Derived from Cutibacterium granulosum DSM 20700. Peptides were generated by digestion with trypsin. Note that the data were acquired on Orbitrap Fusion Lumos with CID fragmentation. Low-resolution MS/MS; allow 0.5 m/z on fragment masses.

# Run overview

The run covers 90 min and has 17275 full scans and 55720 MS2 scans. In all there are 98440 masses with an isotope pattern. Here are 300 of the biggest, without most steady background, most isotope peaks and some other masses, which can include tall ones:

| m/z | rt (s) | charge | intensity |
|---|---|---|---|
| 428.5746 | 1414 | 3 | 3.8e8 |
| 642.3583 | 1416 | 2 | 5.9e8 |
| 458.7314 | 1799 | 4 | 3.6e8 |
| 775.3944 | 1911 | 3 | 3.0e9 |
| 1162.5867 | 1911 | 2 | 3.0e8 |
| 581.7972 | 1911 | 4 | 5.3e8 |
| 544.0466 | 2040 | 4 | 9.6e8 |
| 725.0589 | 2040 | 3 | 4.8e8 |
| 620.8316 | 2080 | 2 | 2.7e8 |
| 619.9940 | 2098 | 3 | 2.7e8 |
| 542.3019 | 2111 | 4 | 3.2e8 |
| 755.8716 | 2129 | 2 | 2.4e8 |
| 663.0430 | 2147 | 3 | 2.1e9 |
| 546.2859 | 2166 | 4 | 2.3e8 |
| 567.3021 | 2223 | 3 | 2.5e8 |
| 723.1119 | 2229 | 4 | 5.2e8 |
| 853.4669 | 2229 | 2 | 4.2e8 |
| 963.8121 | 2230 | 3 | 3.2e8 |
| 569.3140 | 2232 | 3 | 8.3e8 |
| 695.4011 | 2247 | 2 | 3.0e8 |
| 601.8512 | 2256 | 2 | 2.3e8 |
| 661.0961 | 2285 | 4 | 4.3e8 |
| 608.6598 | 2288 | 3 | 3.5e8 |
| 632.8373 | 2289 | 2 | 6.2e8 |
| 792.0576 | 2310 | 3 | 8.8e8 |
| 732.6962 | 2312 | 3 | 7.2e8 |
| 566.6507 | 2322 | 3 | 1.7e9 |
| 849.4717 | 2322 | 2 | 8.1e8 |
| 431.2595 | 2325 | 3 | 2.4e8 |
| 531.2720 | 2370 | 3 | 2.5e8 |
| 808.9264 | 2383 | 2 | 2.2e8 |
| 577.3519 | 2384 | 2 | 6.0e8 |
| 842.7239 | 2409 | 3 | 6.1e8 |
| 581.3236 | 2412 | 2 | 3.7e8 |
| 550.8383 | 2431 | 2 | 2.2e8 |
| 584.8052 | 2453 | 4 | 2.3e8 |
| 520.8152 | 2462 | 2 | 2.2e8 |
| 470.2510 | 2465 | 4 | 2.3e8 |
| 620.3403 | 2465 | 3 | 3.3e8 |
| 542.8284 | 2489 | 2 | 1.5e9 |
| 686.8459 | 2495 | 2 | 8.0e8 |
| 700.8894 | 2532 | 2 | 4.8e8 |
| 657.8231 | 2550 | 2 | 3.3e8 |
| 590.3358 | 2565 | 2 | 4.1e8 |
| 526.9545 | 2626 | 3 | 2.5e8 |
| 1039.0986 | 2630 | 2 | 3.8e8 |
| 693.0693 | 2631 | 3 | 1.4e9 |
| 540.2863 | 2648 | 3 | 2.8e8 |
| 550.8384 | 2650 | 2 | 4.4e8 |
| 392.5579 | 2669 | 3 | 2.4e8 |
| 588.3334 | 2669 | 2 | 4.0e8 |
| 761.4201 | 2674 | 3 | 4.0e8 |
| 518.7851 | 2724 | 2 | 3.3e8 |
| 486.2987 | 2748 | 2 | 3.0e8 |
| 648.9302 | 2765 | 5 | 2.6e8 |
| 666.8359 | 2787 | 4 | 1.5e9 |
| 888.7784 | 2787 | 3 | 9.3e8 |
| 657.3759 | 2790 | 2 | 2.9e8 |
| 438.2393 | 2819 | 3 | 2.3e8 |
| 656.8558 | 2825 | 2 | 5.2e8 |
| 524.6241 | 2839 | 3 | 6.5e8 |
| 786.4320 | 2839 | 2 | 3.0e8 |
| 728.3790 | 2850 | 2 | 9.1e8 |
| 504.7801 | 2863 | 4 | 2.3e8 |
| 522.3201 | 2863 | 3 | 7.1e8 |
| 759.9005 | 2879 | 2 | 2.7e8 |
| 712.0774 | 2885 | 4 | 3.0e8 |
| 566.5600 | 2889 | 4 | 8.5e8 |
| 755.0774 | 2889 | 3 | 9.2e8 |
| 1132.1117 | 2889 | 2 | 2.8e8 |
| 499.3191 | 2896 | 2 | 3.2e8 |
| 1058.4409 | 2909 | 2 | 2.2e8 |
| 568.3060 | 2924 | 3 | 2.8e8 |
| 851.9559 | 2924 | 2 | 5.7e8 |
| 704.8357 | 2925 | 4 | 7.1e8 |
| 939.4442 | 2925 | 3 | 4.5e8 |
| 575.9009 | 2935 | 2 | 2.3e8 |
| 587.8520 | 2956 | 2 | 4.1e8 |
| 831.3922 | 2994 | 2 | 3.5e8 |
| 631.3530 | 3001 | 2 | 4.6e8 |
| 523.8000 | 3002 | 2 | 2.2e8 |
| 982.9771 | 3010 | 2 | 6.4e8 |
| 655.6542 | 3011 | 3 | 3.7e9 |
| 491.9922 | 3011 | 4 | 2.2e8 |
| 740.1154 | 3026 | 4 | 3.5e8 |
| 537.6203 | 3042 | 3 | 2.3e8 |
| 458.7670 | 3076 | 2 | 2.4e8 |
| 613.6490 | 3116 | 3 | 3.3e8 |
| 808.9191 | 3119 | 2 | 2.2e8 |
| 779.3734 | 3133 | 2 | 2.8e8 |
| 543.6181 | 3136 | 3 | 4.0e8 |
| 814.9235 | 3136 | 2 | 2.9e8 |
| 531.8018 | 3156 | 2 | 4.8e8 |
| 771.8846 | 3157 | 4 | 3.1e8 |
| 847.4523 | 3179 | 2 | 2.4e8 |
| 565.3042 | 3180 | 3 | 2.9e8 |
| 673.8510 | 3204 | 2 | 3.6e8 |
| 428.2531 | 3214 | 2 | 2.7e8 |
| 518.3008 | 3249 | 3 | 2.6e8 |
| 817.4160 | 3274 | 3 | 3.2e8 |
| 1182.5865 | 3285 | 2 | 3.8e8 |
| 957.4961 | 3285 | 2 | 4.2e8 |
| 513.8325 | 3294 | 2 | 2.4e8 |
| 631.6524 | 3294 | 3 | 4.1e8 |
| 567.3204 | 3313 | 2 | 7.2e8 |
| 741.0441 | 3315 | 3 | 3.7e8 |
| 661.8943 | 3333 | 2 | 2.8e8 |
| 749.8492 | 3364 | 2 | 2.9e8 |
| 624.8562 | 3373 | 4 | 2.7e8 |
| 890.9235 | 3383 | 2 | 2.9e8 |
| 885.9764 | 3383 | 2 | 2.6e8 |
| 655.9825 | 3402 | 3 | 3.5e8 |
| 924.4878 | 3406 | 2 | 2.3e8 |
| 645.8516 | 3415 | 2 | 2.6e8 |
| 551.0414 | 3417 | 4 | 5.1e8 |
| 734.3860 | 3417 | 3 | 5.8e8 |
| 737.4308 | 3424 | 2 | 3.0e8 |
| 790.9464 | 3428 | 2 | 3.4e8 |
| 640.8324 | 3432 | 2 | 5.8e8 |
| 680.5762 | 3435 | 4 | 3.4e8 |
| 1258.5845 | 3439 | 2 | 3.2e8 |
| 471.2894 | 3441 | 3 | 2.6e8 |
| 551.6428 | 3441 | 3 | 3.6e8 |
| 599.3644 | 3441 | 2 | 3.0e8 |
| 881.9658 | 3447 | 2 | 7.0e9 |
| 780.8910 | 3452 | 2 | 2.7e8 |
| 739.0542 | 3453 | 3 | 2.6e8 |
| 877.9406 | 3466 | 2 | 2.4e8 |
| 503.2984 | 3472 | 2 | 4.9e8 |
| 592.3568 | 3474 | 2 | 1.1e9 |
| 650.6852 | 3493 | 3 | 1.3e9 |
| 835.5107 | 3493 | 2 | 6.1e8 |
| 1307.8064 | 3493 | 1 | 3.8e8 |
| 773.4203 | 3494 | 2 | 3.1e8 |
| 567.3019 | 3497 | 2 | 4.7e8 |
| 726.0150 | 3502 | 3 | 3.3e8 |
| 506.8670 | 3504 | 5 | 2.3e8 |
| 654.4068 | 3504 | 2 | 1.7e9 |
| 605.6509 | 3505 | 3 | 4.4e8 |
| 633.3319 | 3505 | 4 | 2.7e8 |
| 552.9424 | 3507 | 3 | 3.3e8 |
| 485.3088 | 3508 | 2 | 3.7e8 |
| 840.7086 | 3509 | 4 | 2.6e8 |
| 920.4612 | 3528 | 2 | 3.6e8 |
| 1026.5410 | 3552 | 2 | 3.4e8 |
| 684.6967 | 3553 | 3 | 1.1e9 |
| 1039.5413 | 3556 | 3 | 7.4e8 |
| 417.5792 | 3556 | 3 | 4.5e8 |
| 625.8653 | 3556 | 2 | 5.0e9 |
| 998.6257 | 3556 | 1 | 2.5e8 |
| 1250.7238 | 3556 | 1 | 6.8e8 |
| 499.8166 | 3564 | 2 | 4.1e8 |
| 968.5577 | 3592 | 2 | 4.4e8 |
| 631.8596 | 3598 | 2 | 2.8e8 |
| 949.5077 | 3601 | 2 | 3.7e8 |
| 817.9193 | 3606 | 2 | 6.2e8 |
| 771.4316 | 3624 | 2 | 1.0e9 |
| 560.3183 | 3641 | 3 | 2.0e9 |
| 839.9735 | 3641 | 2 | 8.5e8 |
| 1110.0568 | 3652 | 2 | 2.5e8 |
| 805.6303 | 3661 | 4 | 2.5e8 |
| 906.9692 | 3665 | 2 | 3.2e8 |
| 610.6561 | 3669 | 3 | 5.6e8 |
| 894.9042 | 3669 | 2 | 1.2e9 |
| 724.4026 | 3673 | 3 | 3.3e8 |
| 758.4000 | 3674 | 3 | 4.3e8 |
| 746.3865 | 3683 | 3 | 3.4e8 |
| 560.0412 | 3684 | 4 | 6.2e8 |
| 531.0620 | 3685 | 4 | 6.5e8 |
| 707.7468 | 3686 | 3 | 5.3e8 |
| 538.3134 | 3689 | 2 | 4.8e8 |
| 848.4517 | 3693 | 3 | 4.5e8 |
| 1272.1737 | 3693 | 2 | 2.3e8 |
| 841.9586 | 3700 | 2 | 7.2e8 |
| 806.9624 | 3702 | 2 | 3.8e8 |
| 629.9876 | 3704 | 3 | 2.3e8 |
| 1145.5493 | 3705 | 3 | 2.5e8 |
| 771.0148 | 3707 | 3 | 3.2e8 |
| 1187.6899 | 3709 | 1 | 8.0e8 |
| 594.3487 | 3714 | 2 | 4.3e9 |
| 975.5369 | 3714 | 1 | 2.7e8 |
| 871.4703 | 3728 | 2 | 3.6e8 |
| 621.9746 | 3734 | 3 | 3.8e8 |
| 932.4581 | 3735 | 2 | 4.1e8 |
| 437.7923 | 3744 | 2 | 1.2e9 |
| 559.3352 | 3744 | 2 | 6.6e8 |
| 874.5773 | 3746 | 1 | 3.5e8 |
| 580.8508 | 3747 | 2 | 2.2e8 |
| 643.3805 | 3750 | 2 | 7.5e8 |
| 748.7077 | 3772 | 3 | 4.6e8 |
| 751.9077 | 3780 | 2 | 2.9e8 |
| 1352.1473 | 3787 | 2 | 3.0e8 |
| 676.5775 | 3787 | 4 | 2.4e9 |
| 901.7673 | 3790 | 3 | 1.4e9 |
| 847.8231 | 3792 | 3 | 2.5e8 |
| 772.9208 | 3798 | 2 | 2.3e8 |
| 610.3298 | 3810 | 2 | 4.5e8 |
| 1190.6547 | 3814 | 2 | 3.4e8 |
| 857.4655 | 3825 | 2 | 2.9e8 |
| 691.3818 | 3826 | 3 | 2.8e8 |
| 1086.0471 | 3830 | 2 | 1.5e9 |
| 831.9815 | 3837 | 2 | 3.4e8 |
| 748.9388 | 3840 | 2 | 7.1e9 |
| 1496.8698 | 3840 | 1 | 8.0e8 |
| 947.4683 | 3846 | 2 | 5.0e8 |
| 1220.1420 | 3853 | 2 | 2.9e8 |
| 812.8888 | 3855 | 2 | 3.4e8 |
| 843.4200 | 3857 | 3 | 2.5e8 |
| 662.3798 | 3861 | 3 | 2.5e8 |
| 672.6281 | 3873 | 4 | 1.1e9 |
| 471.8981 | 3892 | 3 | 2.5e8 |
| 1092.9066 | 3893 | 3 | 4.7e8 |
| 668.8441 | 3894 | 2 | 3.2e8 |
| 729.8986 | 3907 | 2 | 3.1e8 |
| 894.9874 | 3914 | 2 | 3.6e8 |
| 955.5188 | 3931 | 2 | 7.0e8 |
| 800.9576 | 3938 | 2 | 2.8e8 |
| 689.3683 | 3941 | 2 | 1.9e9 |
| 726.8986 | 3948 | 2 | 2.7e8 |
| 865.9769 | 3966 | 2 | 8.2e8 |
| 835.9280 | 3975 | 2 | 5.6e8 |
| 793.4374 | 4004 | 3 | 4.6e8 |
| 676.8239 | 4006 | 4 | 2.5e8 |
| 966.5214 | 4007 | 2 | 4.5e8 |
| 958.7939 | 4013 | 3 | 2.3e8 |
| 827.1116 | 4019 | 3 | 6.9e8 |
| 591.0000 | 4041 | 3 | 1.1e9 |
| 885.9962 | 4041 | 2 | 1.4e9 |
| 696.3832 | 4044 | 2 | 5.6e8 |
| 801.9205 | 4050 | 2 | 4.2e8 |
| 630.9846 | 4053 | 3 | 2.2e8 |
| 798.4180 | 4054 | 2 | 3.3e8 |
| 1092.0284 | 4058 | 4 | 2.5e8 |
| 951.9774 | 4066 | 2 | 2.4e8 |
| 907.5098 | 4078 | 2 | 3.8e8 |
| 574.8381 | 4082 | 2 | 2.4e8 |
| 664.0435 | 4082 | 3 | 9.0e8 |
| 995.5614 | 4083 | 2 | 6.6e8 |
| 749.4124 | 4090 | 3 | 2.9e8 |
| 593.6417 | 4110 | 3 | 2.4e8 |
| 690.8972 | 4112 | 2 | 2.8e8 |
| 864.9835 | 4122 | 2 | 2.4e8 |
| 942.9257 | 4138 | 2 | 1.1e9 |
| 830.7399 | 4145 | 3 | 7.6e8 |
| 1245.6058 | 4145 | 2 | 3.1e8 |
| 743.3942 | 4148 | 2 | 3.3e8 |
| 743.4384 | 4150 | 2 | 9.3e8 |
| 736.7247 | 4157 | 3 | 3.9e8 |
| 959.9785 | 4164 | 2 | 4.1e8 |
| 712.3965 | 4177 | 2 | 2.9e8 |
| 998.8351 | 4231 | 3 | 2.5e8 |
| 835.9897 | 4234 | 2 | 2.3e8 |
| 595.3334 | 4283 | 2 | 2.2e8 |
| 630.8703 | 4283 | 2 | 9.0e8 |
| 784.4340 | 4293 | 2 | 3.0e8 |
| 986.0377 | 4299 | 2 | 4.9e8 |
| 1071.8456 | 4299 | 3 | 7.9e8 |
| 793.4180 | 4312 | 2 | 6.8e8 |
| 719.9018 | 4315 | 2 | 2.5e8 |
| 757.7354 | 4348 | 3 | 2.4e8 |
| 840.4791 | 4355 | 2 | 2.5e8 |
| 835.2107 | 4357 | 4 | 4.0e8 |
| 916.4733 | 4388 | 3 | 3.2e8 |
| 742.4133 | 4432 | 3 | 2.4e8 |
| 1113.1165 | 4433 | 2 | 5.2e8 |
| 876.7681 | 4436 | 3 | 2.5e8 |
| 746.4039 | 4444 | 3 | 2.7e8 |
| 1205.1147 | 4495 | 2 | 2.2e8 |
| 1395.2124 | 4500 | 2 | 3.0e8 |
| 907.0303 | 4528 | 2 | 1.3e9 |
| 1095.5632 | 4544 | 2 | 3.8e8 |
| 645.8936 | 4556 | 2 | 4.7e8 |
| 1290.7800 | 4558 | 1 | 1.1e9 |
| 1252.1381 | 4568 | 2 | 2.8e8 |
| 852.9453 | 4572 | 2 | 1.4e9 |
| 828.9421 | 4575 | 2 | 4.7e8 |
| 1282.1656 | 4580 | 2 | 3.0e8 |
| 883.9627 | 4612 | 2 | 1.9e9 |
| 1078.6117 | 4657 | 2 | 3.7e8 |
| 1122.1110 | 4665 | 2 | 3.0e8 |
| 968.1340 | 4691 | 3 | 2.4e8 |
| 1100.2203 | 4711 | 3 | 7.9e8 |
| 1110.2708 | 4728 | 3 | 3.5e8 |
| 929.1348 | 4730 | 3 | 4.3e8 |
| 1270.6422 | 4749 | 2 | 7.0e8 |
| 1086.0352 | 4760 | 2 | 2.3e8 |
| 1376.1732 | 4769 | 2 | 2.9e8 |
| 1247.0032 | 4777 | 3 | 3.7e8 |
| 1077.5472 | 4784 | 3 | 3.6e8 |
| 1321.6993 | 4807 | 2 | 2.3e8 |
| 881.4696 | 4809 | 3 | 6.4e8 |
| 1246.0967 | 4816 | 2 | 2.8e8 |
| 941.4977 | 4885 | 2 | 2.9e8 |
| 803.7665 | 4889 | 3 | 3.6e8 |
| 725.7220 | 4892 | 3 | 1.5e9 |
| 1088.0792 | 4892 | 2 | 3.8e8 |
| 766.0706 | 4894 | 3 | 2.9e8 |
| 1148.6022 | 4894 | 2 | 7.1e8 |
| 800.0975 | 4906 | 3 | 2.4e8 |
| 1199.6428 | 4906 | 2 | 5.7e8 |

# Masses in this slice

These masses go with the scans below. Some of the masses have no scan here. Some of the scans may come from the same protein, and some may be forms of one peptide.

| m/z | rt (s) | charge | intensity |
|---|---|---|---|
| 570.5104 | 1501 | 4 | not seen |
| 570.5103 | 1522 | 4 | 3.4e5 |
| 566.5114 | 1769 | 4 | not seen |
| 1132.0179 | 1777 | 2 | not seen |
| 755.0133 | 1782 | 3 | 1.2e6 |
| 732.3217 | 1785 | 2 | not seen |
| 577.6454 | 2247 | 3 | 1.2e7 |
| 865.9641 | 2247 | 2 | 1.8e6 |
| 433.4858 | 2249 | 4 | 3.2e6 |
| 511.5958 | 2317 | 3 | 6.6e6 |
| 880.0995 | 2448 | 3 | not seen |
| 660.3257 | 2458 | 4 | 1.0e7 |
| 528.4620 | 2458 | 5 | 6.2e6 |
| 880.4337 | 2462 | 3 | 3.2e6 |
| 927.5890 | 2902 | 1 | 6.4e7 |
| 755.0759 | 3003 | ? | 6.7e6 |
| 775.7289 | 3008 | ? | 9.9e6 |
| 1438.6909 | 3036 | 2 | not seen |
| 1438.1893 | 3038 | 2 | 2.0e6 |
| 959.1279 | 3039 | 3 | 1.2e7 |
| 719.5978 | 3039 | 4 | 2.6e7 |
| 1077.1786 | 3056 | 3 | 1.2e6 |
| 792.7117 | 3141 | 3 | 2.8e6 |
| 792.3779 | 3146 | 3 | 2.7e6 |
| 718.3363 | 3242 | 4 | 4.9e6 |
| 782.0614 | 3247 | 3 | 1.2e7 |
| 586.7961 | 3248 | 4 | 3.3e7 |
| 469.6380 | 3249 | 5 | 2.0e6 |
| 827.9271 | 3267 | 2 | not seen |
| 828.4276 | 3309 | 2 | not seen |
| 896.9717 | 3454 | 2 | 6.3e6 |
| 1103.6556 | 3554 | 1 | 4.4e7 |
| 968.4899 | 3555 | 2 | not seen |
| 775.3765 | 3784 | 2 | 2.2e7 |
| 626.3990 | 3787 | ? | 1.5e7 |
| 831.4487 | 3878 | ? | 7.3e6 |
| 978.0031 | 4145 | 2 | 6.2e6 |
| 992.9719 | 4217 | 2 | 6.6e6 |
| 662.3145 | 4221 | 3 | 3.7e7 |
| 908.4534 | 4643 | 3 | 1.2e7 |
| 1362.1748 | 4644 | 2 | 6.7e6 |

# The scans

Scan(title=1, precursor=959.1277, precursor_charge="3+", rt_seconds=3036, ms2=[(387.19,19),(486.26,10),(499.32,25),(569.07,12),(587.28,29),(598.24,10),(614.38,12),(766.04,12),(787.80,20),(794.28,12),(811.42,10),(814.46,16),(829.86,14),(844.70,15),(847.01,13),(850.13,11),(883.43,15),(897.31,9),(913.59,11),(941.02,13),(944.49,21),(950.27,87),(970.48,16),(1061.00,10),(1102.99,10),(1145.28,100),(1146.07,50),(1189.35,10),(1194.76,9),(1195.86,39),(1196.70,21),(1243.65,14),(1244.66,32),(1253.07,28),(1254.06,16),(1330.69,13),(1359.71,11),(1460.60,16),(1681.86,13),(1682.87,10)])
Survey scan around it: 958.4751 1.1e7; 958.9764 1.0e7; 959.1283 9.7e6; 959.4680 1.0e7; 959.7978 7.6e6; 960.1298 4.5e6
Call: VTGLDTPAGAYHYGYDHSGSLVDAVGPR [0.90]
Ion assignments:
ion	m/z
y5	499.32
y6	614.38
y9	913.59
y10	970.48
y16++	847.01
y20++	1061.00
y22++	1145.28
y23++	1195.86
y24++	1253.07
b5	486.26
b6	587.28
b10	883.43
b16	1681.86
b23++	1189.35
b18-H2O++	944.49
b16 isotope	1682.87

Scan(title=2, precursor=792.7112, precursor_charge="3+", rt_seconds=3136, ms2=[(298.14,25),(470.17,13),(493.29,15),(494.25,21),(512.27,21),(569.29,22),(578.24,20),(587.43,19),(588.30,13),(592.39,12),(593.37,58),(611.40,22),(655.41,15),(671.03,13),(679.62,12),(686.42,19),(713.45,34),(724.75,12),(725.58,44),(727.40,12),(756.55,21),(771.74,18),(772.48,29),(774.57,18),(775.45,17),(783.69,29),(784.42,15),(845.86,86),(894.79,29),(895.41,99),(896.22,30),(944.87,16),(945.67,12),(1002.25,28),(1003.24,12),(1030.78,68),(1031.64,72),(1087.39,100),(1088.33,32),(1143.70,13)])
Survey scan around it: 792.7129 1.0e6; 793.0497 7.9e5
Call: TTIGDVVTYSAC[+57.0215]YDAC[+57.0215]GRPIR isolated at M+1 [0.90]
Ion assignments:
ion	m/z
y12++	713.45
y14++	845.86
y15++	895.41
y16++	944.87
y17++	1002.25
y18++	1030.78
y19++	1087.39
b6	587.43
b7	686.42
b3-H2O	298.14
b6-H2O	569.29
b5-H2O or y12-H2O+++	470.17

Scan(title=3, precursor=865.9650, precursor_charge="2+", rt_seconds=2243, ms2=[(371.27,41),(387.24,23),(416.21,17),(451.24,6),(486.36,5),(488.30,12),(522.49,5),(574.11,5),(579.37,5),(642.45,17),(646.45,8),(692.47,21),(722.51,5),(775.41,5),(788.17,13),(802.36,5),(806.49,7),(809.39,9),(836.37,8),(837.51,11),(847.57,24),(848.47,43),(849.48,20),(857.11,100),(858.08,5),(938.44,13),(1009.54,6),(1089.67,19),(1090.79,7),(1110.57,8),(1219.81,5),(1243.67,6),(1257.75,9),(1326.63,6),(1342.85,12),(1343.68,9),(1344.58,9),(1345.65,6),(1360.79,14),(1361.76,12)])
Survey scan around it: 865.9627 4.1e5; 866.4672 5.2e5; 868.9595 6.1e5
Call: LRLEYEGLDRDPVR [0.90]
Ion assignments:
ion	m/z
y3	371.27
y4	486.36
y5	642.45
y10	1219.81
y13++	809.39
b9	1089.67
b11	1360.79
y12-H2O++	722.51
b11-H2O	1342.85
p-H2O++	857.11
b9 isotope	1090.79
b11 isotope	1361.76

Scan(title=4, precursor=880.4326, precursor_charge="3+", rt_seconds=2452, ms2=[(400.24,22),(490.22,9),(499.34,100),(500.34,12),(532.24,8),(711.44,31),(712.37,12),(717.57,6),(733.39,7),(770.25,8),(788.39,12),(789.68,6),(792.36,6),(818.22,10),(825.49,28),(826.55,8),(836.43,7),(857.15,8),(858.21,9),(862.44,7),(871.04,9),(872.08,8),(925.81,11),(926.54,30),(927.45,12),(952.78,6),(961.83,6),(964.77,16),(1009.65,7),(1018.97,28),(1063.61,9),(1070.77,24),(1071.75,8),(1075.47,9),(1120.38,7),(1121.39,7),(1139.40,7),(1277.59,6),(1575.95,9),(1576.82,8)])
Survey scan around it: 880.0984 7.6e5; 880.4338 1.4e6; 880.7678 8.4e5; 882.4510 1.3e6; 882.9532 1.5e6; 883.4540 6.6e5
Call: TSWDINAHTLHIADHTNPDVPQR isolated at M+1 [0.50]; else TSWDINAHTLHIADHTN[+0.9840]PDVPQR [0.30]; else TSWDIN[+0.9840]AHTLHIADHTNPDVPQR [0.20]
Ion assignments under the best match:
ion	m/z
y3	400.24
y4	499.34
y6	711.44
y7	825.49
y8	926.54
y9	1063.61
y16++	925.81
y17++	961.83
y18++	1018.97
y19++	1075.47
b4	490.22
b7	788.39
b14	1575.95
b15++	857.15
b17++	964.77
b19++	1070.77
b20++	1120.38
y17-H2O++	952.78
y4 isotope	500.34
y6 isotope	712.37
y7 isotope	826.55
y8 isotope	927.45
b14 isotope	1576.82

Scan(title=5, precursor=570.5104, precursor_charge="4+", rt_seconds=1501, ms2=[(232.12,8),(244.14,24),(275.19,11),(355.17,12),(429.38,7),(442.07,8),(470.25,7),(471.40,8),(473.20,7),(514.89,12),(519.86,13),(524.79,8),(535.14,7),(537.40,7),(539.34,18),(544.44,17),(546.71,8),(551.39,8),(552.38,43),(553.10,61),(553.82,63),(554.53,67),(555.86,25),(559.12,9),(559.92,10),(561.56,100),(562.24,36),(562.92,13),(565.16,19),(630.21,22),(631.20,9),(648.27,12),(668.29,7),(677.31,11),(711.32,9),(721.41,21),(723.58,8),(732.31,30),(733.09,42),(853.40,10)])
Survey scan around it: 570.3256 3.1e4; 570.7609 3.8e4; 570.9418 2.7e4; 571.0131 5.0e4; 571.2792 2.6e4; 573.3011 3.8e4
Call: LATM[+15.9949]TNPAGATTHYHYDADGR [0.90]
Ion assignments:
ion	m/z
y2	232.12
y11++	668.29
y13++	732.31
b6	648.27
b10++	473.20
b6-H2O	630.21
b6-H2O isotope	631.20

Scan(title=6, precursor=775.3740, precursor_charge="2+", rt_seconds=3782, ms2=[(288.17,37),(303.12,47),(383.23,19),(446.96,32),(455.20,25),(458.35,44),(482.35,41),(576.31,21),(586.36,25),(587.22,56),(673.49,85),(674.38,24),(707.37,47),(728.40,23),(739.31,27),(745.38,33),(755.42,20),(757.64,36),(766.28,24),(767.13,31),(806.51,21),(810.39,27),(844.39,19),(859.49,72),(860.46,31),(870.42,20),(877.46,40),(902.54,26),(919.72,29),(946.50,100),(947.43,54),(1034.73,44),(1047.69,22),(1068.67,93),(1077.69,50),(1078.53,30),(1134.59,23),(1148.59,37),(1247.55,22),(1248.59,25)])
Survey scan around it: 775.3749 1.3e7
Call: DNATAMSWSQGLLR [0.99]
Ion assignments:
ion	m/z
y2	288.17
y4	458.35
y5	586.36
y6	673.49
y7	859.49
y8	946.50
y9	1077.69
y10	1148.59
b8	877.46
y3-H2O	383.23
b5-H2O	455.20
b6-NH3	587.22
a6	576.31
p-H2O++	766.28
y6 isotope	674.38
y7 isotope	860.46
y8 isotope	947.43
y9 isotope	1078.53

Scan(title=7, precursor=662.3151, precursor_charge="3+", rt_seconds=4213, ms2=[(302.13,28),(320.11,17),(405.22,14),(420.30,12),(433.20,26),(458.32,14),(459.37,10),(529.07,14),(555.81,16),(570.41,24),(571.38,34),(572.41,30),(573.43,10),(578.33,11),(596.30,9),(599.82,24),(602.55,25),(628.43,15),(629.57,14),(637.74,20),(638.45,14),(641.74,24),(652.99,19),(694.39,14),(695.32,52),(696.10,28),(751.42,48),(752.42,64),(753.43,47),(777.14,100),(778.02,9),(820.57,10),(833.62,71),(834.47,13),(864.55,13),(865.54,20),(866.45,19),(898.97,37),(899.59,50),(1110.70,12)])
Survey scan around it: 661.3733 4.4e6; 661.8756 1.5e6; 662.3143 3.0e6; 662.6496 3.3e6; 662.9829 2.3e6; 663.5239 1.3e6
Call: TSMLYDAFGNMIHLTDR [0.99]
Ion assignments:
ion	m/z
y9++	529.07
y10++	602.55
y11++	637.74
y12++	695.32
y13++	777.14
y14++	833.62
y15++	898.97
y15+++	599.82
b3	320.11
b4	433.20
b5	596.30
b3-H2O	302.13
b5-H2O	578.33
a4	405.22

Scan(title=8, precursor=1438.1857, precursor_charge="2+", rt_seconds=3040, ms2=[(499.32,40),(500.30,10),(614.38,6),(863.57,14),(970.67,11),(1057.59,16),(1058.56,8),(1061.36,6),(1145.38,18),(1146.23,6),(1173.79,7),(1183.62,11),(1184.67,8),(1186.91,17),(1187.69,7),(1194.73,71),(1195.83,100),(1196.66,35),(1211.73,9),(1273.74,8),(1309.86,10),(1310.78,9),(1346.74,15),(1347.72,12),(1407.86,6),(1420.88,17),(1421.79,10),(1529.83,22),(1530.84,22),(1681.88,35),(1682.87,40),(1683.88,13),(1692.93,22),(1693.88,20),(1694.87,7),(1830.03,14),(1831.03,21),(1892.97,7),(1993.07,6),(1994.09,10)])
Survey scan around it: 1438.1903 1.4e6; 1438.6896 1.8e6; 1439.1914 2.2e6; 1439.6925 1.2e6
The same neutral mass as scan 1, in a different charge state and at about the same time. Recurring here: scan 1's b16, y5, y6, y10, y20++, y22++ and y23++.
Call: VTGLDTPAGAYHYGYDHSGSLVDAVGPR [0.99]
Ion assignments:
ion	m/z
y5	499.32
y6	614.38
y10	970.67
y11	1057.59
y12	1194.73
y15	1529.83
y16	1692.93
y17	1830.03
y18	1993.07
y20++	1061.36
y22++	1145.38
y23++	1195.83
b12	1183.62
b13	1346.74
b16	1681.88
y23-H2O++	1186.91
y13 or y25++	1309.86
y5 isotope	500.30
y11 isotope	1058.56
b12 isotope	1184.67
b13 isotope	1347.72
y15 isotope	1530.84
b16 isotope	1682.87
y16 isotope	1693.88

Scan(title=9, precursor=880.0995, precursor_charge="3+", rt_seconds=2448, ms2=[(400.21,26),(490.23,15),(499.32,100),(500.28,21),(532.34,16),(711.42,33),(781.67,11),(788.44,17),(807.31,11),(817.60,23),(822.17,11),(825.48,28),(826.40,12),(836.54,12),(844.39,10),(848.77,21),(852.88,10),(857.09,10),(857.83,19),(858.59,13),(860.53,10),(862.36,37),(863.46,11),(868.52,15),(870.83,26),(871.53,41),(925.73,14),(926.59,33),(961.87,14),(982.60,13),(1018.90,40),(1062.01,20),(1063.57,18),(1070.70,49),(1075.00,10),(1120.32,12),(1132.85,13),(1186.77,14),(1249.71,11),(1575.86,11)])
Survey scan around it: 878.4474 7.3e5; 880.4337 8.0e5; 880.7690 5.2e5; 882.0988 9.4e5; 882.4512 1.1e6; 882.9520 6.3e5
Call: TSWDINAHTLHIADHTNPDVPQR [0.99]
Ion assignments:
ion	m/z
y3	400.21
y4	499.32
y6	711.42
y7	825.48
y8	926.59
y9	1063.57
y11	1249.71
y15++	857.83
y17++	961.87
y18++	1018.90
y19++	1075.00
y20++	1132.85
y21+++	817.60
b4	490.23
b14	1575.86
b15++	857.09
b19++	1070.70
b20++	1120.32
b22+++	822.17
y9++ or y14-H2O+++	532.34
b7 or b14++	788.44
y14++ or y7-H2O	807.31
y4 isotope	500.28
y7 isotope	826.40

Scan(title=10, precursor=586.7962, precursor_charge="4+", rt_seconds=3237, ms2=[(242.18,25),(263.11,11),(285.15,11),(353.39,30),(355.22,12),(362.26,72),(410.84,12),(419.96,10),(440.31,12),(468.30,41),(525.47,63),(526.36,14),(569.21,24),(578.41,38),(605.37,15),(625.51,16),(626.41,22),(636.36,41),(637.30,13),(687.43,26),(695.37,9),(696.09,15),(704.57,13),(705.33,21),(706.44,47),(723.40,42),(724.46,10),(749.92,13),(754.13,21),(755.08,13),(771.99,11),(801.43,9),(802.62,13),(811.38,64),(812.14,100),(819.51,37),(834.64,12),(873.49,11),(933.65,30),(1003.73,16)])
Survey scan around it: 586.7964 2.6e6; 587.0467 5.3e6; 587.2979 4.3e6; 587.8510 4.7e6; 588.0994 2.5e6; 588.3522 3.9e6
Call: HFTWDAAGHLISAVDPTGGVHR [0.99]
Ion assignments:
ion	m/z
y4	468.30
y5	525.47
y6	626.41
y7	723.40
y7++	362.26
y8++	419.96
b2	285.15
b11++	625.51
b13++	704.57
b14++	754.13
y7-NH3	706.44
b13-H2O++	695.37
b15-H2O++	802.62
a7	801.43
b5 or y20+++	687.43
b15++ or b7-H2O	811.38
y5 isotope	526.36
y7 isotope	724.46

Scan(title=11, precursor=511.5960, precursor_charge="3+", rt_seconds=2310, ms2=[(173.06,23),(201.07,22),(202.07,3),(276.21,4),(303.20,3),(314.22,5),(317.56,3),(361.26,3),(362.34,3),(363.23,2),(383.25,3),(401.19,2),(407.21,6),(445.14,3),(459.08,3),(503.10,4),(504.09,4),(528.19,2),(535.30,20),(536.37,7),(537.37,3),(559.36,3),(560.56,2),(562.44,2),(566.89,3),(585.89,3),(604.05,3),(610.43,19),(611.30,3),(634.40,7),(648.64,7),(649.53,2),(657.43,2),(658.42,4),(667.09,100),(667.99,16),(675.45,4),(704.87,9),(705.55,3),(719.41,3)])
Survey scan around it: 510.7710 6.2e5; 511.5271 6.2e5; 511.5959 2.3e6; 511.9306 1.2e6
Call: TVLSYDDAGHLVSR [0.90]
Ion assignments:
ion	m/z
y10++	566.89
y11++	610.43
y12++	667.09
b2	201.07
b3	314.22
b4	401.19
a2	173.06

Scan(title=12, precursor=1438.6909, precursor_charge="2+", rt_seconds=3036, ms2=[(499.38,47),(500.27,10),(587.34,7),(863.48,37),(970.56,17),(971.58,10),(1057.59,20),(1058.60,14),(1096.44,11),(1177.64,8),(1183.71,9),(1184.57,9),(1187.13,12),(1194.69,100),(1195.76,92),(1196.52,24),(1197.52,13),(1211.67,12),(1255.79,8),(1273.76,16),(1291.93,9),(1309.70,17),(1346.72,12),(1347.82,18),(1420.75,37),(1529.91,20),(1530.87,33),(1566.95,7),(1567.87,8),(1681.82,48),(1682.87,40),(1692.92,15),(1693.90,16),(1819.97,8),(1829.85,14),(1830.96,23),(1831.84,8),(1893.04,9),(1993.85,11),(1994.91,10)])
Call: VTGLDTPAGAYHYGYDHSGSLVDAVGPR isolated at M+1 [0.90]
Ion assignments:
ion	m/z
y5	499.38
y10	970.56
y11	1057.59
y12	1194.69
y13	1309.70
y15	1529.91
y16	1692.92
y17	1829.85
y21++	1096.44
b6	587.34
b12	1183.71
b13	1346.72
b15	1566.95
b16	1681.82
y12-NH3	1177.64
y5 isotope	500.27
y10 isotope	971.58
y11 isotope	1058.60
y12 isotope	1195.76
b15 isotope	1567.87
b16 isotope	1682.87
y16 isotope	1693.90

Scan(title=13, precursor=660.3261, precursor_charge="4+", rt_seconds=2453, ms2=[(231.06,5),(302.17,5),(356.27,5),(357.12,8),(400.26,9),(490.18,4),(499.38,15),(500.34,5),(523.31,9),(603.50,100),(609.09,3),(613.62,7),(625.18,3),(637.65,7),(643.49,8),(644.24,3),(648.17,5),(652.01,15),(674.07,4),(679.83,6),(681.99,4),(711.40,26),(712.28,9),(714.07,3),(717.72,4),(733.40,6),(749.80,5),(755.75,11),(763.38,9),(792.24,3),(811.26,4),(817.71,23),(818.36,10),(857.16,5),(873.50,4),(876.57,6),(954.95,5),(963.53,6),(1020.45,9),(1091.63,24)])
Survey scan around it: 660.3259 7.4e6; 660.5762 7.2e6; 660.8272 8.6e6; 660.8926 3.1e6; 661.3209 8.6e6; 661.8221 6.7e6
The same neutral mass as scan 9, at another charge and at about the same time. Shared peaks include scan 9's b4, b15++, y3, y4, y6 and y21+++.
Call: TSWDINAHTLHIADHTNPDVPQR [0.99]
Ion assignments:
ion	m/z
y3	400.26
y4	499.38
y6	711.40
y6++	356.27
y12++	681.99
y20+++	755.75
y21+++	817.71
b4	490.18
b5	603.50
b15++	857.16
b3-H2O	357.12
y4 isotope	500.34
y6 isotope	712.28

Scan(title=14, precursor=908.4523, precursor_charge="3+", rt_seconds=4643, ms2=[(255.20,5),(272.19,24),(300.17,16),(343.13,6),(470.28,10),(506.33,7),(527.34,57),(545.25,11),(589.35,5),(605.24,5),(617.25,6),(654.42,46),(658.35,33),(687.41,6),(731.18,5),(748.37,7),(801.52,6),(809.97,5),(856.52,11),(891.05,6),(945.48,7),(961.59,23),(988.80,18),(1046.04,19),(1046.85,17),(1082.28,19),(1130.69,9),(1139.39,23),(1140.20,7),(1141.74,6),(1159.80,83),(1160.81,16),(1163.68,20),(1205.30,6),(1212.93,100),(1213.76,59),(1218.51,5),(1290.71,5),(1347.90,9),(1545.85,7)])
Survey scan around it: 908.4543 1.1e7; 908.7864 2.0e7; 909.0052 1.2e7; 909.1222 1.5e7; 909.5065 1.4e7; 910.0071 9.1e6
Call: WIFDADGNWLAAGHGPVDLVWVER [0.90]
Ion assignments:
ion	m/z
y4	589.35
y6	801.52
y15++	809.97
y18++	988.80
y19++	1046.04
y21++	1139.39
y22++	1212.93
b2	300.17
b6	748.37
b10	1218.51
b4-NH3	545.25
a2	272.19
a5	605.24

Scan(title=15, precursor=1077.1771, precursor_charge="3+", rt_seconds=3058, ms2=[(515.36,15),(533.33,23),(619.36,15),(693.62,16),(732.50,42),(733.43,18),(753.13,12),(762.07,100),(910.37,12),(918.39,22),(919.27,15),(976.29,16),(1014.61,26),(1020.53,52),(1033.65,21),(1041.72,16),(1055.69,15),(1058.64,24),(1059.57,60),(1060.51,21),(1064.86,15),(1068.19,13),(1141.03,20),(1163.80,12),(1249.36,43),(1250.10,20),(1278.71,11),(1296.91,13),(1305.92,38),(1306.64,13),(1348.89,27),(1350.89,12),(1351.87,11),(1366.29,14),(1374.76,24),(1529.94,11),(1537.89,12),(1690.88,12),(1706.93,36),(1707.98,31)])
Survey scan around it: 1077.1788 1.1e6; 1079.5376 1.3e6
Call: GLPLTHITTNDDDVVDHHEWVWDSDRR isolated at M+1 [0.85]; else something else [0.15]
Ion assignments:
ion	m/z
y4	533.33
y10++	693.62
y11++	762.07
y14++	918.39
y15++	976.29
y16++	1033.65
y20++	1249.36
y21++	1305.92
y25++	1529.94
y25+++	1020.53
b6	619.36
b7	732.50
b11	1163.80
b12	1278.71
b16	1706.93
b19++	1055.69
b23++	1348.89
y4-H2O	515.36
b7 isotope	733.43
b16 isotope	1707.98

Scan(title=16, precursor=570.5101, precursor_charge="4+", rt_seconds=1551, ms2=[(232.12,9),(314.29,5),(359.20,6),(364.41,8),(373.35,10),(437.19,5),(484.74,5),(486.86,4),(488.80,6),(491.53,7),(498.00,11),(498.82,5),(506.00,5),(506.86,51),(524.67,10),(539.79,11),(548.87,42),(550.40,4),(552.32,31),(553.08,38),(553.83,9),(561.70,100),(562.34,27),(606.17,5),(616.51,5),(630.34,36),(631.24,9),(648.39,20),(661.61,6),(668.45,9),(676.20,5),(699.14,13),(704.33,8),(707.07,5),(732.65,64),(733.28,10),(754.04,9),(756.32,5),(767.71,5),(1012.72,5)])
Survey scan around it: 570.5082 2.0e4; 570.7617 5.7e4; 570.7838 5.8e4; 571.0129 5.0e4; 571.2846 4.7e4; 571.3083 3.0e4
The same precursor as scan 5. Recurring here: that scan's b6, y2, y11++ and y13++.
Call: LATM[+15.9949]TNPAGATTHYHYDADGR [0.90]
Ion assignments:
ion	m/z
y2	232.12
y11++	668.45
y13++	732.65
y13+++	488.80
y14++	767.71
y17+++	616.51
y19+++	699.14
b6	648.39
b7++	373.35
b6-H2O	630.34
b6-H2O isotope	631.24

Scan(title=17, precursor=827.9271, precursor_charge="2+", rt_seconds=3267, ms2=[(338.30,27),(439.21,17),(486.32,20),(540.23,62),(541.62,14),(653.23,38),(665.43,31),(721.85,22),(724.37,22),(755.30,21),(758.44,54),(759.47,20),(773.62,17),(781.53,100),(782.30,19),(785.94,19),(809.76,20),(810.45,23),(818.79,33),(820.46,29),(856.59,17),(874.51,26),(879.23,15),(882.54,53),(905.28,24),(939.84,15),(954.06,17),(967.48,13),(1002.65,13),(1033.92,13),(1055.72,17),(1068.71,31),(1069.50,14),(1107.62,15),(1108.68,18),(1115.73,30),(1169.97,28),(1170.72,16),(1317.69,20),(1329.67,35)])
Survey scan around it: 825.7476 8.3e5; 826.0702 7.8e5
Call: LVIC[+57.0215]TDATGALTTYR [0.99]
Ion assignments:
ion	m/z
y2	338.30
y3	439.21
y4	540.23
y5	653.23
y6	724.37
y7	781.53
y8	882.54
y10	1068.71
y12	1329.67
y12++	665.43
y13++	721.85
b4	486.32
b7	773.62
b8	874.51
b10	1002.65
b11	1115.73
b13	1317.69
b7-H2O	755.30
b8-H2O	856.59
p-H2O++	818.79

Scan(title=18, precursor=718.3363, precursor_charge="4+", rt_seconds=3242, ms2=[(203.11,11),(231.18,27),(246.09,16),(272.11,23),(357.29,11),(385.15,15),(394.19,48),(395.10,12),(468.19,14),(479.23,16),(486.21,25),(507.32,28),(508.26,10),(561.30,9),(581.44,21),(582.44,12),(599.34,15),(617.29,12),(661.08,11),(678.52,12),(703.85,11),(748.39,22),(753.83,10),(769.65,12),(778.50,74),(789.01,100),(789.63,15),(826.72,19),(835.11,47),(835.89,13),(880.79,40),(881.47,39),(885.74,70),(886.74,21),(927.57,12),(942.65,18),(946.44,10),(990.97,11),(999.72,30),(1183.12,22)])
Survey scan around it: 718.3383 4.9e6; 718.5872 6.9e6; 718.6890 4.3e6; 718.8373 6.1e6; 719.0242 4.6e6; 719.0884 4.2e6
Call: MVYLPGGVTVADDGDGHHSNTWISDAR [0.90]
Ion assignments:
ion	m/z
y2	246.09
y5	561.30
y13++	748.39
y17++	927.57
y23+++	789.01
y24+++	826.72
y25+++	880.79
b2	231.18
b3	394.19
b4	507.32
a2	203.11
a4	479.23
b3 isotope	395.10
b4 isotope	508.26

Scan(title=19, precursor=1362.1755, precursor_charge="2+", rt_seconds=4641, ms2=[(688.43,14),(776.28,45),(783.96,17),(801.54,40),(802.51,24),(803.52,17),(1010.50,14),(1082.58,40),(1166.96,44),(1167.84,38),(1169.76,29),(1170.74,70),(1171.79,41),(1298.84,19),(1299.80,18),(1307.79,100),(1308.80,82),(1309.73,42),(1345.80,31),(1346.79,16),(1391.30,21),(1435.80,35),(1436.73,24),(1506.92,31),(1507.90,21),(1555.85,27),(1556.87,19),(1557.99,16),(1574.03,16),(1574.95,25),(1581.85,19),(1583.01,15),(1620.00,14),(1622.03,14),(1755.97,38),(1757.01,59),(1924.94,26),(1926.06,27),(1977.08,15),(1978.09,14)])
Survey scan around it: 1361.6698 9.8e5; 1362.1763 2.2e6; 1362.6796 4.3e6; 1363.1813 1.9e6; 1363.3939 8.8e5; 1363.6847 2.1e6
Call: WIFDADGNWLAAGHGPVDLVWVER [0.60]; else something else [0.40]
Ion assignments:
ion	m/z
y5	688.43
y6	801.54
y10	1169.76
y6 isotope	802.51

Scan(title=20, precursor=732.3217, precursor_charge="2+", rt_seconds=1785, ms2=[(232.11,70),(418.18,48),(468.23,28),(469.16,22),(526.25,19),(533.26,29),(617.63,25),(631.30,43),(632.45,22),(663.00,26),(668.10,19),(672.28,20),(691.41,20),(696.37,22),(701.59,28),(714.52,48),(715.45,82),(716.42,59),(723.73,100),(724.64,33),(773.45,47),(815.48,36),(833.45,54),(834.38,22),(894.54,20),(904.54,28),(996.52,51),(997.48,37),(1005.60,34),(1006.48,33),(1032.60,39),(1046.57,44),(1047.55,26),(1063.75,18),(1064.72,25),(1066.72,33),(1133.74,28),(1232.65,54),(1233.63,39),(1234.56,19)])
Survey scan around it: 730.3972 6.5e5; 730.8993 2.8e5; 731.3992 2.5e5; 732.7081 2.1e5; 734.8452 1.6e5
Call: GATTHYHYDADGR [0.99]
Ion assignments:
ion	m/z
y2	232.11
y4	418.18
y5	533.26
y6	696.37
y7	833.45
y8	996.52
y9	1133.74
b5	468.23
b6	631.30
b9	1046.57
b11	1232.65
p-H2O++	723.73
b6 isotope	632.45
y7 isotope	834.38
y8 isotope	997.48
b9 isotope	1047.55
b11 isotope	1233.63

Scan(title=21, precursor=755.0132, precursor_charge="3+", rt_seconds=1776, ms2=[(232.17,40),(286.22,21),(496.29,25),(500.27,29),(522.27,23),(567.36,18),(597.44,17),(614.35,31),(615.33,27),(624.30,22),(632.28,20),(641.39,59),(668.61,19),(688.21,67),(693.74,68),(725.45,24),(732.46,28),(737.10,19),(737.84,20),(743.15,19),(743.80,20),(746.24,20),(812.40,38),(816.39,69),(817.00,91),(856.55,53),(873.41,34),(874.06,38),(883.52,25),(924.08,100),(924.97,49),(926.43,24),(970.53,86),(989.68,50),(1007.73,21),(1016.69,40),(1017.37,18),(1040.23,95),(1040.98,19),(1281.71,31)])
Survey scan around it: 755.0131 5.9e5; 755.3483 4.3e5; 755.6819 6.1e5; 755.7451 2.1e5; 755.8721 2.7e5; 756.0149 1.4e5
Compared with scan 16, the neutral mass is about 15.99 Da lighter. Shared peaks include scan 16's y2, y11++ and y13++. Moved by the same mass, divided by the ion's charge: scan 16's b6 to 632.28, y19+++ to 693.74.
Call: LATMTNPAGATTHYHYDADGR [0.90]
Ion assignments:
ion	m/z
y2	232.17
y9++	567.36
y11++	668.61
y13++	732.46
y15++	816.39
y16++	873.41
y17++	924.08
y18++	989.68
y19++	1040.23
y19+++	693.74
b3	286.22
b6	632.28
b19++	1016.69
b5-H2O	500.27
b6-H2O	614.35
b19-H2O++	1007.73

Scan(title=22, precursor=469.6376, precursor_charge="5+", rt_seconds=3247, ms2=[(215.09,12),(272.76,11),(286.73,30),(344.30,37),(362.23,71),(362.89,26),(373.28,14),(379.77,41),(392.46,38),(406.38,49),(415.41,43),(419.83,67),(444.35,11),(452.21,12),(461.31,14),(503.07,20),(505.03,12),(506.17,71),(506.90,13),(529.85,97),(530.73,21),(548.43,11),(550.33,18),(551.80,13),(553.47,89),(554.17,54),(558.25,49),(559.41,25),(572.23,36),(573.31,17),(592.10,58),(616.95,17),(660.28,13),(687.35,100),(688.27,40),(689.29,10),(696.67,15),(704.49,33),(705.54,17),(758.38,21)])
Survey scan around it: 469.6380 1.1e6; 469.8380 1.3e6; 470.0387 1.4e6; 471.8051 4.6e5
Call: HFTWDAAGHLISAVDPTGGVHR [0.90]
Ion assignments:
ion	m/z
y8++	419.83
y10++	505.03
y11++	548.43
y15+++	506.17
y16+++	529.85
y17+++	553.47
b4	572.23
b4++	286.73
b5	687.35
b5++	344.30
b6	758.38
b6++	379.77
b7++	415.41
b13++	704.49
b4 isotope	573.31
b5 isotope	688.27

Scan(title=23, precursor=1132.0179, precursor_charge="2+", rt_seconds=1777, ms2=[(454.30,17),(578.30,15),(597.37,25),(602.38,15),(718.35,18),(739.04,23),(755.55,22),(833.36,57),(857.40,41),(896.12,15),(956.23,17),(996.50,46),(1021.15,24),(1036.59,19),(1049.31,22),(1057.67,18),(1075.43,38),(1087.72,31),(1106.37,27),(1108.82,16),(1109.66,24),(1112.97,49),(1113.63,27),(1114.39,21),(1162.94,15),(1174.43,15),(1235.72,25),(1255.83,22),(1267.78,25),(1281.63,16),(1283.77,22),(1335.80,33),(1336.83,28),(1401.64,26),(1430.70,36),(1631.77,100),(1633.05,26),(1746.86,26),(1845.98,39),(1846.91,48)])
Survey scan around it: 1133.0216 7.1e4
Relative to scan 20, the neutral mass is about 799.39 Da heavier. The peaks in common include that scan's y7 and y8. Moved by the same mass: scan 20's b5 to 1267.78 (b13 here), b6 to 1430.70 (b14 here), b9 to 1845.98 (b17 here).
Call: LATMTNPAGATTHYHYDADGR [0.90]
Ion assignments:
ion	m/z
y7	833.36
y8	996.50
y11	1335.80
y15	1631.77
y17	1846.91
y20++	1075.43
b9	857.40
b13	1267.78
b14	1430.70
b17	1845.98
b12-NH3	1113.63
y11 isotope	1336.83

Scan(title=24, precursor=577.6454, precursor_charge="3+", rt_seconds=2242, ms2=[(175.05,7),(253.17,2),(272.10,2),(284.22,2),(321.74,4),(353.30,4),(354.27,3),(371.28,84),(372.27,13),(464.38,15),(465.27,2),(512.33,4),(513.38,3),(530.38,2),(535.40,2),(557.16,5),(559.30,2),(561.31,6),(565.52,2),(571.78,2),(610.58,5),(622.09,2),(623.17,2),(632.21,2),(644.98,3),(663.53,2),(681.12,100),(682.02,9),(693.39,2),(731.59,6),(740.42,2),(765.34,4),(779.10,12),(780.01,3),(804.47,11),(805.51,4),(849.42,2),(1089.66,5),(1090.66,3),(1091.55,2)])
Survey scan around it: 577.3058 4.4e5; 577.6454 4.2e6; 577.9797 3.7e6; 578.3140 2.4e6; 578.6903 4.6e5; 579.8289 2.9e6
Call: LRLEYEGLDRDPVR [0.99]
Ion assignments:
ion	m/z
y1	175.05
y3	371.28
y5++	321.74
y8++	464.38
y10++	610.58
y12++	731.59
b4	512.33
b6	804.47
b9	1089.66
b11++	681.12
b13++	779.10
y3-H2O	353.30
b2-NH3	253.17
y3 isotope	372.27
b6 isotope	805.51
b9 isotope	1090.66

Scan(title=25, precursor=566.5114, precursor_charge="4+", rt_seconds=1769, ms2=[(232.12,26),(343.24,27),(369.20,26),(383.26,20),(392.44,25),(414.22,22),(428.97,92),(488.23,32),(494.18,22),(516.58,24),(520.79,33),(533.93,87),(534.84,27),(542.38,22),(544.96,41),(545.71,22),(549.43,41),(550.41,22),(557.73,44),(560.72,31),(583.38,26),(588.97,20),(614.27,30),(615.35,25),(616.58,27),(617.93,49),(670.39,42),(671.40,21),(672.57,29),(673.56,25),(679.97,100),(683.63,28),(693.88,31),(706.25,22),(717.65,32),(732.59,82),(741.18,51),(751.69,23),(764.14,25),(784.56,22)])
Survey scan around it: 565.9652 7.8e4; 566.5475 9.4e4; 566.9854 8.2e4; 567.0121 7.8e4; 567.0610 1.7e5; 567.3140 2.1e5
The same neutral mass as scan 21, in a different charge state and at about the same time. The peaks in common include scan 21's y2, y13++ and y19+++.
Call: LATMTNPAGATTHYHYDADGR [0.90]
Ion assignments:
ion	m/z
y2	232.12
y10++	617.93
y13++	732.59
y15+++	544.96
y19+++	693.88
y20+++	717.65
b15++	784.56
b6-H2O	614.27

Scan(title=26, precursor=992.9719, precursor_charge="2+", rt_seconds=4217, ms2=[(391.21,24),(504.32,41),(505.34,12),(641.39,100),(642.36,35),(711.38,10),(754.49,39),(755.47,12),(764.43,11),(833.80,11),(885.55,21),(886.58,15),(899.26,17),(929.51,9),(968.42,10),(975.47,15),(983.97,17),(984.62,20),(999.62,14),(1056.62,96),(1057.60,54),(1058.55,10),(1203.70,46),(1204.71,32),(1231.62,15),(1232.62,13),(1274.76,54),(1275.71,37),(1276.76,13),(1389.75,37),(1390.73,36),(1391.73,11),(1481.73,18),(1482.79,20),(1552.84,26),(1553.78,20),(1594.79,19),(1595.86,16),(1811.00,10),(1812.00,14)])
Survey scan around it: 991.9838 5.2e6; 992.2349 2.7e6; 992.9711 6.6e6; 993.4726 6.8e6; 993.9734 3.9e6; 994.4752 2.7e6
Call: TSMLYDAFGNMIHLTDR [0.99]
Ion assignments:
ion	m/z
y3	391.21
y4	504.32
y5	641.39
y6	754.49
y7	885.55
y8	999.62
y9	1056.62
y10	1203.70
y11	1274.76
y12	1389.75
y13	1552.84
y14++	833.80
y15++	899.26
b6	711.38
b8	929.51
b11	1231.62
b13	1481.73
b14	1594.79
b16	1811.00
b7-H2O	764.43
b9-H2O	968.42
p-H2O++	983.97
y4 isotope	505.34
y5 isotope	642.36
y6 isotope	755.47
y9 isotope	1057.60
y10 isotope	1204.71
b11 isotope	1232.62
y11 isotope	1275.71
y12 isotope	1390.73
b13 isotope	1482.79
y13 isotope	1553.78
b14 isotope	1595.86

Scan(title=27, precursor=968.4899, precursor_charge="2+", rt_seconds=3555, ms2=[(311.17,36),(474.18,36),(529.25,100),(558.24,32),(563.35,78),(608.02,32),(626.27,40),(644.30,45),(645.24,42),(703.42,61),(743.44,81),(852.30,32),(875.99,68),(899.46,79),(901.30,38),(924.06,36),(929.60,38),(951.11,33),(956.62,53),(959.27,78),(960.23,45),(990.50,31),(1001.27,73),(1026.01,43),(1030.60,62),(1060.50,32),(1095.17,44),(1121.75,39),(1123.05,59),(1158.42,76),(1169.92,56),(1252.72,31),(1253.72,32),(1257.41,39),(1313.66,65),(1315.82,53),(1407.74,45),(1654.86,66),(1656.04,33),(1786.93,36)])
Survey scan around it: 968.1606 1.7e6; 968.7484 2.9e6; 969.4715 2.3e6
Call: ADYGVN[+0.9840]GDITSVVDPTGVR [0.70]; else something else [0.30]
Ion assignments:
ion	m/z
y5	529.25
y6	644.30
y7	743.44
y9	929.60
y10	1030.60
y13	1315.82
b14	1407.74
p-H2O++	959.27

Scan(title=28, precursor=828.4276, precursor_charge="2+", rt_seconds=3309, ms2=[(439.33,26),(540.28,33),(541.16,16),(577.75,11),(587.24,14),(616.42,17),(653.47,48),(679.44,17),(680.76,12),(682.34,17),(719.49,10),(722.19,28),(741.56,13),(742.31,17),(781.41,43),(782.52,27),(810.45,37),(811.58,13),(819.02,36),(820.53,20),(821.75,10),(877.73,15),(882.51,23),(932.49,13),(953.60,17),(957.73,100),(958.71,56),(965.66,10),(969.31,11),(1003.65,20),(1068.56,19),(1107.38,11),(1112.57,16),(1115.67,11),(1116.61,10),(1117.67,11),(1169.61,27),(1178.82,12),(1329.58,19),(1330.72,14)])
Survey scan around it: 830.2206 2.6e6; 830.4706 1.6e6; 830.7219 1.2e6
Call: LVIC[+57.0215]TDATGALTTYR isolated at M+1 [0.99]
Ion assignments:
ion	m/z
y3	439.33
y4	540.28
y5	653.47
y7	781.41
y8	882.51
y9	953.60
y10	1068.56
y11	1169.61
y12	1329.58
b5	587.24
b11	1115.67
p-H2O++	819.02
y4 isotope	541.16
y7 isotope	782.52
y12 isotope	1330.72

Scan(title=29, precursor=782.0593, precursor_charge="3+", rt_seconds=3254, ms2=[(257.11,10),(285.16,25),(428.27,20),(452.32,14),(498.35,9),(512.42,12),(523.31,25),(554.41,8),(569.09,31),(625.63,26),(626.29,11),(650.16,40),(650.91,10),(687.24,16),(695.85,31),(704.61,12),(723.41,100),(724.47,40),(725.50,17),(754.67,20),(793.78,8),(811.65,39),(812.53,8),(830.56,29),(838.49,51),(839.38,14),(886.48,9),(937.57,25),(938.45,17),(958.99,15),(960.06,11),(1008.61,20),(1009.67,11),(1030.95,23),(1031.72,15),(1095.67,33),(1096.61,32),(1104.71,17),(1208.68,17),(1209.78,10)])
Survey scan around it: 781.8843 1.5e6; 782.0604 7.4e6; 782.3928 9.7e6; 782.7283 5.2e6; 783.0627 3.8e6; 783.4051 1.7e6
The same neutral mass as scan 10, in a different charge state and at about the same time. Shared peaks include scan 10's b2, b11++, b13++ and y7.
Call: HFTWDAAGHLISAVDPTGGVHR [0.99]
Ion assignments:
ion	m/z
y7	723.41
y8	838.49
y9	937.57
y10	1008.61
y11	1095.67
y12	1208.68
y16++	793.78
y20++	1030.95
b2	285.16
b5	687.24
b8	886.48
b9++	512.42
b10++	569.09
b11++	625.63
b13++	704.61
b15++	811.65
a2	257.11
y7 isotope	724.47
y8 isotope	839.38
y9 isotope	938.45
y10 isotope	1009.67
y12 isotope	1209.78

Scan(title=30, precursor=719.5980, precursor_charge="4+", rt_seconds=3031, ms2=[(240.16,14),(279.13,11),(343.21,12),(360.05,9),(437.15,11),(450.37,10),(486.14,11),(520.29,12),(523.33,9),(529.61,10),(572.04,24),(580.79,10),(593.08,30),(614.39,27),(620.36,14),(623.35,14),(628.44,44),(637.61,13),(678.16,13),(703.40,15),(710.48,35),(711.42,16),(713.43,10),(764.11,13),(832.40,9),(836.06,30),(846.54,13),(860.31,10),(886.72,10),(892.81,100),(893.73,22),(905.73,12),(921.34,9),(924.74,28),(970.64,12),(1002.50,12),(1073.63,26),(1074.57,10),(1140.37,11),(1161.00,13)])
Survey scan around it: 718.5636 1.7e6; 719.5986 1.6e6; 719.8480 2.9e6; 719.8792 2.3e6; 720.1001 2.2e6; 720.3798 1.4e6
Call: VTGLDTPAGAYHYGYDHSGSLVDAVGPR [0.90]
Ion assignments:
ion	m/z
y6	614.39
y7	713.43
y10	970.64
y24+++	836.06
y26+++	892.81
b3-H2O	240.16
b16-H2O++	832.40

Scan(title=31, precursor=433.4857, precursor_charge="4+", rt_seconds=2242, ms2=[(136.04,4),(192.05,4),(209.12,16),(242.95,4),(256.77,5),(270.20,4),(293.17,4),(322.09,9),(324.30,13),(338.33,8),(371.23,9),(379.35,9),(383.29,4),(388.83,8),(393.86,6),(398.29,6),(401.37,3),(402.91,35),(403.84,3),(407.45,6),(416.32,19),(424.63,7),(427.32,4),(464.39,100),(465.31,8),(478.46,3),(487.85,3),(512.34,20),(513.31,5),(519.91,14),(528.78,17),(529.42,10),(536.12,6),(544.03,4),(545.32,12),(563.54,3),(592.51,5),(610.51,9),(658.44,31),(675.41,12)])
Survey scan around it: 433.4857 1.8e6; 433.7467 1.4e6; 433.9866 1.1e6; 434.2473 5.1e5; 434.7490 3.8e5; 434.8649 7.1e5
The same neutral mass as scan 24, in a different charge state and at about the same time. The peaks in common include scan 24's b4, y3, y8++ and y10++.
Call: LRLEYEGLDRDPVR [0.99]
Ion assignments:
ion	m/z
y3	371.23
y6++	379.35
y8++	464.39
y9++	528.78
y10++	610.51
b2	270.20
b3	383.29
b4	512.34
b4++	256.77
b5	675.41
b5++	338.33
b6++	402.91
b9++	545.32
b5-NH3	658.44
b13+++ or y9-H2O++	519.91
Y immonium	136.04
b4 isotope	513.31

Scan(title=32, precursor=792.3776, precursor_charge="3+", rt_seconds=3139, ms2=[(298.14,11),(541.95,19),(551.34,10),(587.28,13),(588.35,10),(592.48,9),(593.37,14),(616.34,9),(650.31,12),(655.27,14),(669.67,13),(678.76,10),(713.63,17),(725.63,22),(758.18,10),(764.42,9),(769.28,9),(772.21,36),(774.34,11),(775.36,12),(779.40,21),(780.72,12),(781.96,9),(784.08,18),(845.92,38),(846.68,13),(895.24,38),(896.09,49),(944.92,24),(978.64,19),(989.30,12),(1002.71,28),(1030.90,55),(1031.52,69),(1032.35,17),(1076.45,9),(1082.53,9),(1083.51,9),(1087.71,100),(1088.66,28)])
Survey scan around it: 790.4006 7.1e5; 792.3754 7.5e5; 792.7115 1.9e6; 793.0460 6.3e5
Call: TTIGDVVTYSAC[+57.0215]YDAC[+57.0215]GRPIR [0.85]; else something else [0.15]
Ion assignments:
ion	m/z
y6	758.18
y11++	669.67
y12++	713.63
y15++	895.24
y16++	944.92
y18++	1030.90
b6	587.28
b3-H2O	298.14

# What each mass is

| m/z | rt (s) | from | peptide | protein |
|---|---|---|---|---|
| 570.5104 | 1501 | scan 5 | LATM[+15.9949]TNPAGATTHYHYDADGR | Protein RhsD (U1ETF4) |
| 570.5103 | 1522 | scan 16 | LATM[+15.9949]TNPAGATTHYHYDADGR | Protein RhsD (U1ETF4) |
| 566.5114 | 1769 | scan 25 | LATMTNPAGATTHYHYDADGR | Protein RhsD (U1ETF4) |
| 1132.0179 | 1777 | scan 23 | LATMTNPAGATTHYHYDADGR | Protein RhsD (U1ETF4) |
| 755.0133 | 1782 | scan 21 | LATMTNPAGATTHYHYDADGR | Protein RhsD (U1ETF4) |
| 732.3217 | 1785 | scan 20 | GATTHYHYDADGR | Protein RhsD (U1ETF4) |
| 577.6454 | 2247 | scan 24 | LRLEYEGLDRDPVR | Protein RhsD (U1ETF4) |
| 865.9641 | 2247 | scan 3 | LRLEYEGLDRDPVR | Protein RhsD (U1ETF4) |
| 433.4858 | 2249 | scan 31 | LRLEYEGLDRDPVR | Protein RhsD (U1ETF4) |
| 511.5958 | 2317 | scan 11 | TVLSYDDAGHLVSR | Protein RhsD (U1ETF4) |
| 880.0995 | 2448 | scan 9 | TSWDINAHTLHIADHTNPDVPQR | Protein RhsD (U1ETF4) |
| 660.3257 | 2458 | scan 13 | TSWDINAHTLHIADHTNPDVPQR | Protein RhsD (U1ETF4) |
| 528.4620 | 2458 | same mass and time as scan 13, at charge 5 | TSWDINAHTLHIADHTNPDVPQR | Protein RhsD (U1ETF4) |
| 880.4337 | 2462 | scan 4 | TSWDINAHTLHIADHTNPDVPQR isolated at M+1 (uncertain) | Protein RhsD (U1ETF4) |
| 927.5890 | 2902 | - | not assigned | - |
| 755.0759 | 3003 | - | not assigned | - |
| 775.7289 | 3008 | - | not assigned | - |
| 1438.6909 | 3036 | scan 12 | VTGLDTPAGAYHYGYDHSGSLVDAVGPR isolated at M+1 | Protein RhsD (U1ETF4) |
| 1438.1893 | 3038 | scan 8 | VTGLDTPAGAYHYGYDHSGSLVDAVGPR | Protein RhsD (U1ETF4) |
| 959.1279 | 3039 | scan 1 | VTGLDTPAGAYHYGYDHSGSLVDAVGPR | Protein RhsD (U1ETF4) |
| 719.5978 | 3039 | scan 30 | VTGLDTPAGAYHYGYDHSGSLVDAVGPR | Protein RhsD (U1ETF4) |
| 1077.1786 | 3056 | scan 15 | GLPLTHITTNDDDVVDHHEWVWDSDRR isolated at M+1 | Protein RhsD (U1ETF4) |
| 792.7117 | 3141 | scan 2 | TTIGDVVTYSAC[+57.0215]YDAC[+57.0215]GRPIR isolated at M+1 | Protein RhsD (U1ETF4) |
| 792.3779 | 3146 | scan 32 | TTIGDVVTYSAC[+57.0215]YDAC[+57.0215]GRPIR | Protein RhsD (U1ETF4) |
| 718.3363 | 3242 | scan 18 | MVYLPGGVTVADDGDGHHSNTWISDAR | Protein RhsD (U1ETF4) |
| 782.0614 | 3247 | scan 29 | HFTWDAAGHLISAVDPTGGVHR | Protein RhsD (U1ETF4) |
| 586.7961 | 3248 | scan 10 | HFTWDAAGHLISAVDPTGGVHR | Protein RhsD (U1ETF4) |
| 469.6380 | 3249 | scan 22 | HFTWDAAGHLISAVDPTGGVHR | Protein RhsD (U1ETF4) |
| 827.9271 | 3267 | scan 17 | LVIC[+57.0215]TDATGALTTYR | Protein RhsD (U1ETF4) |
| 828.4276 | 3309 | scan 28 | LVIC[+57.0215]TDATGALTTYR isolated at M+1 | Protein RhsD (U1ETF4) |
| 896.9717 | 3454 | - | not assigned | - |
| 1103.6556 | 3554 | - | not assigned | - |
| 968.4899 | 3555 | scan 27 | ADYGVN[+0.9840]GDITSVVDPTGVR (uncertain) | Protein RhsD (U1ETF4), if the peptide is right |
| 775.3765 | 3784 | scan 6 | DNATAMSWSQGLLR | Protein RhsD (U1ETF4) |
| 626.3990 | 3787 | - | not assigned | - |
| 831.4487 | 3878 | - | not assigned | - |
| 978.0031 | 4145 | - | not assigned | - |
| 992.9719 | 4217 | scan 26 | TSMLYDAFGNMIHLTDR | Protein RhsD (U1ETF4) |
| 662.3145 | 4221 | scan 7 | TSMLYDAFGNMIHLTDR | Protein RhsD (U1ETF4) |
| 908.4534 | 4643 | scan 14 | WIFDADGNWLAAGHGPVDLVWVER | Protein RhsD (U1ETF4) |
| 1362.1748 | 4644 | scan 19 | WIFDADGNWLAAGHGPVDLVWVER (uncertain) | Protein RhsD (U1ETF4), if the peptide is right |

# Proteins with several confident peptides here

- Scans 1, 2, 3, 4, 5, 6, 7, 8, 9, 10, 11, 12, 13, 14, 15, 16, 17, 18, 20, 21, 22, 23, 24, 25, 26, 28, 29, 30, 31 and 32: 14 peptides of Protein RhsD (H641_09733, U1ETF4). These scans cover residues 42-65, 165-191, 205-221, 268-281, 287-300, 352-365, 571-591, 616-636, 646-667, 676-690, 750-772, 781-807 and 885-912 of its 1405 residues. Scans 19 and 27 may belong here too.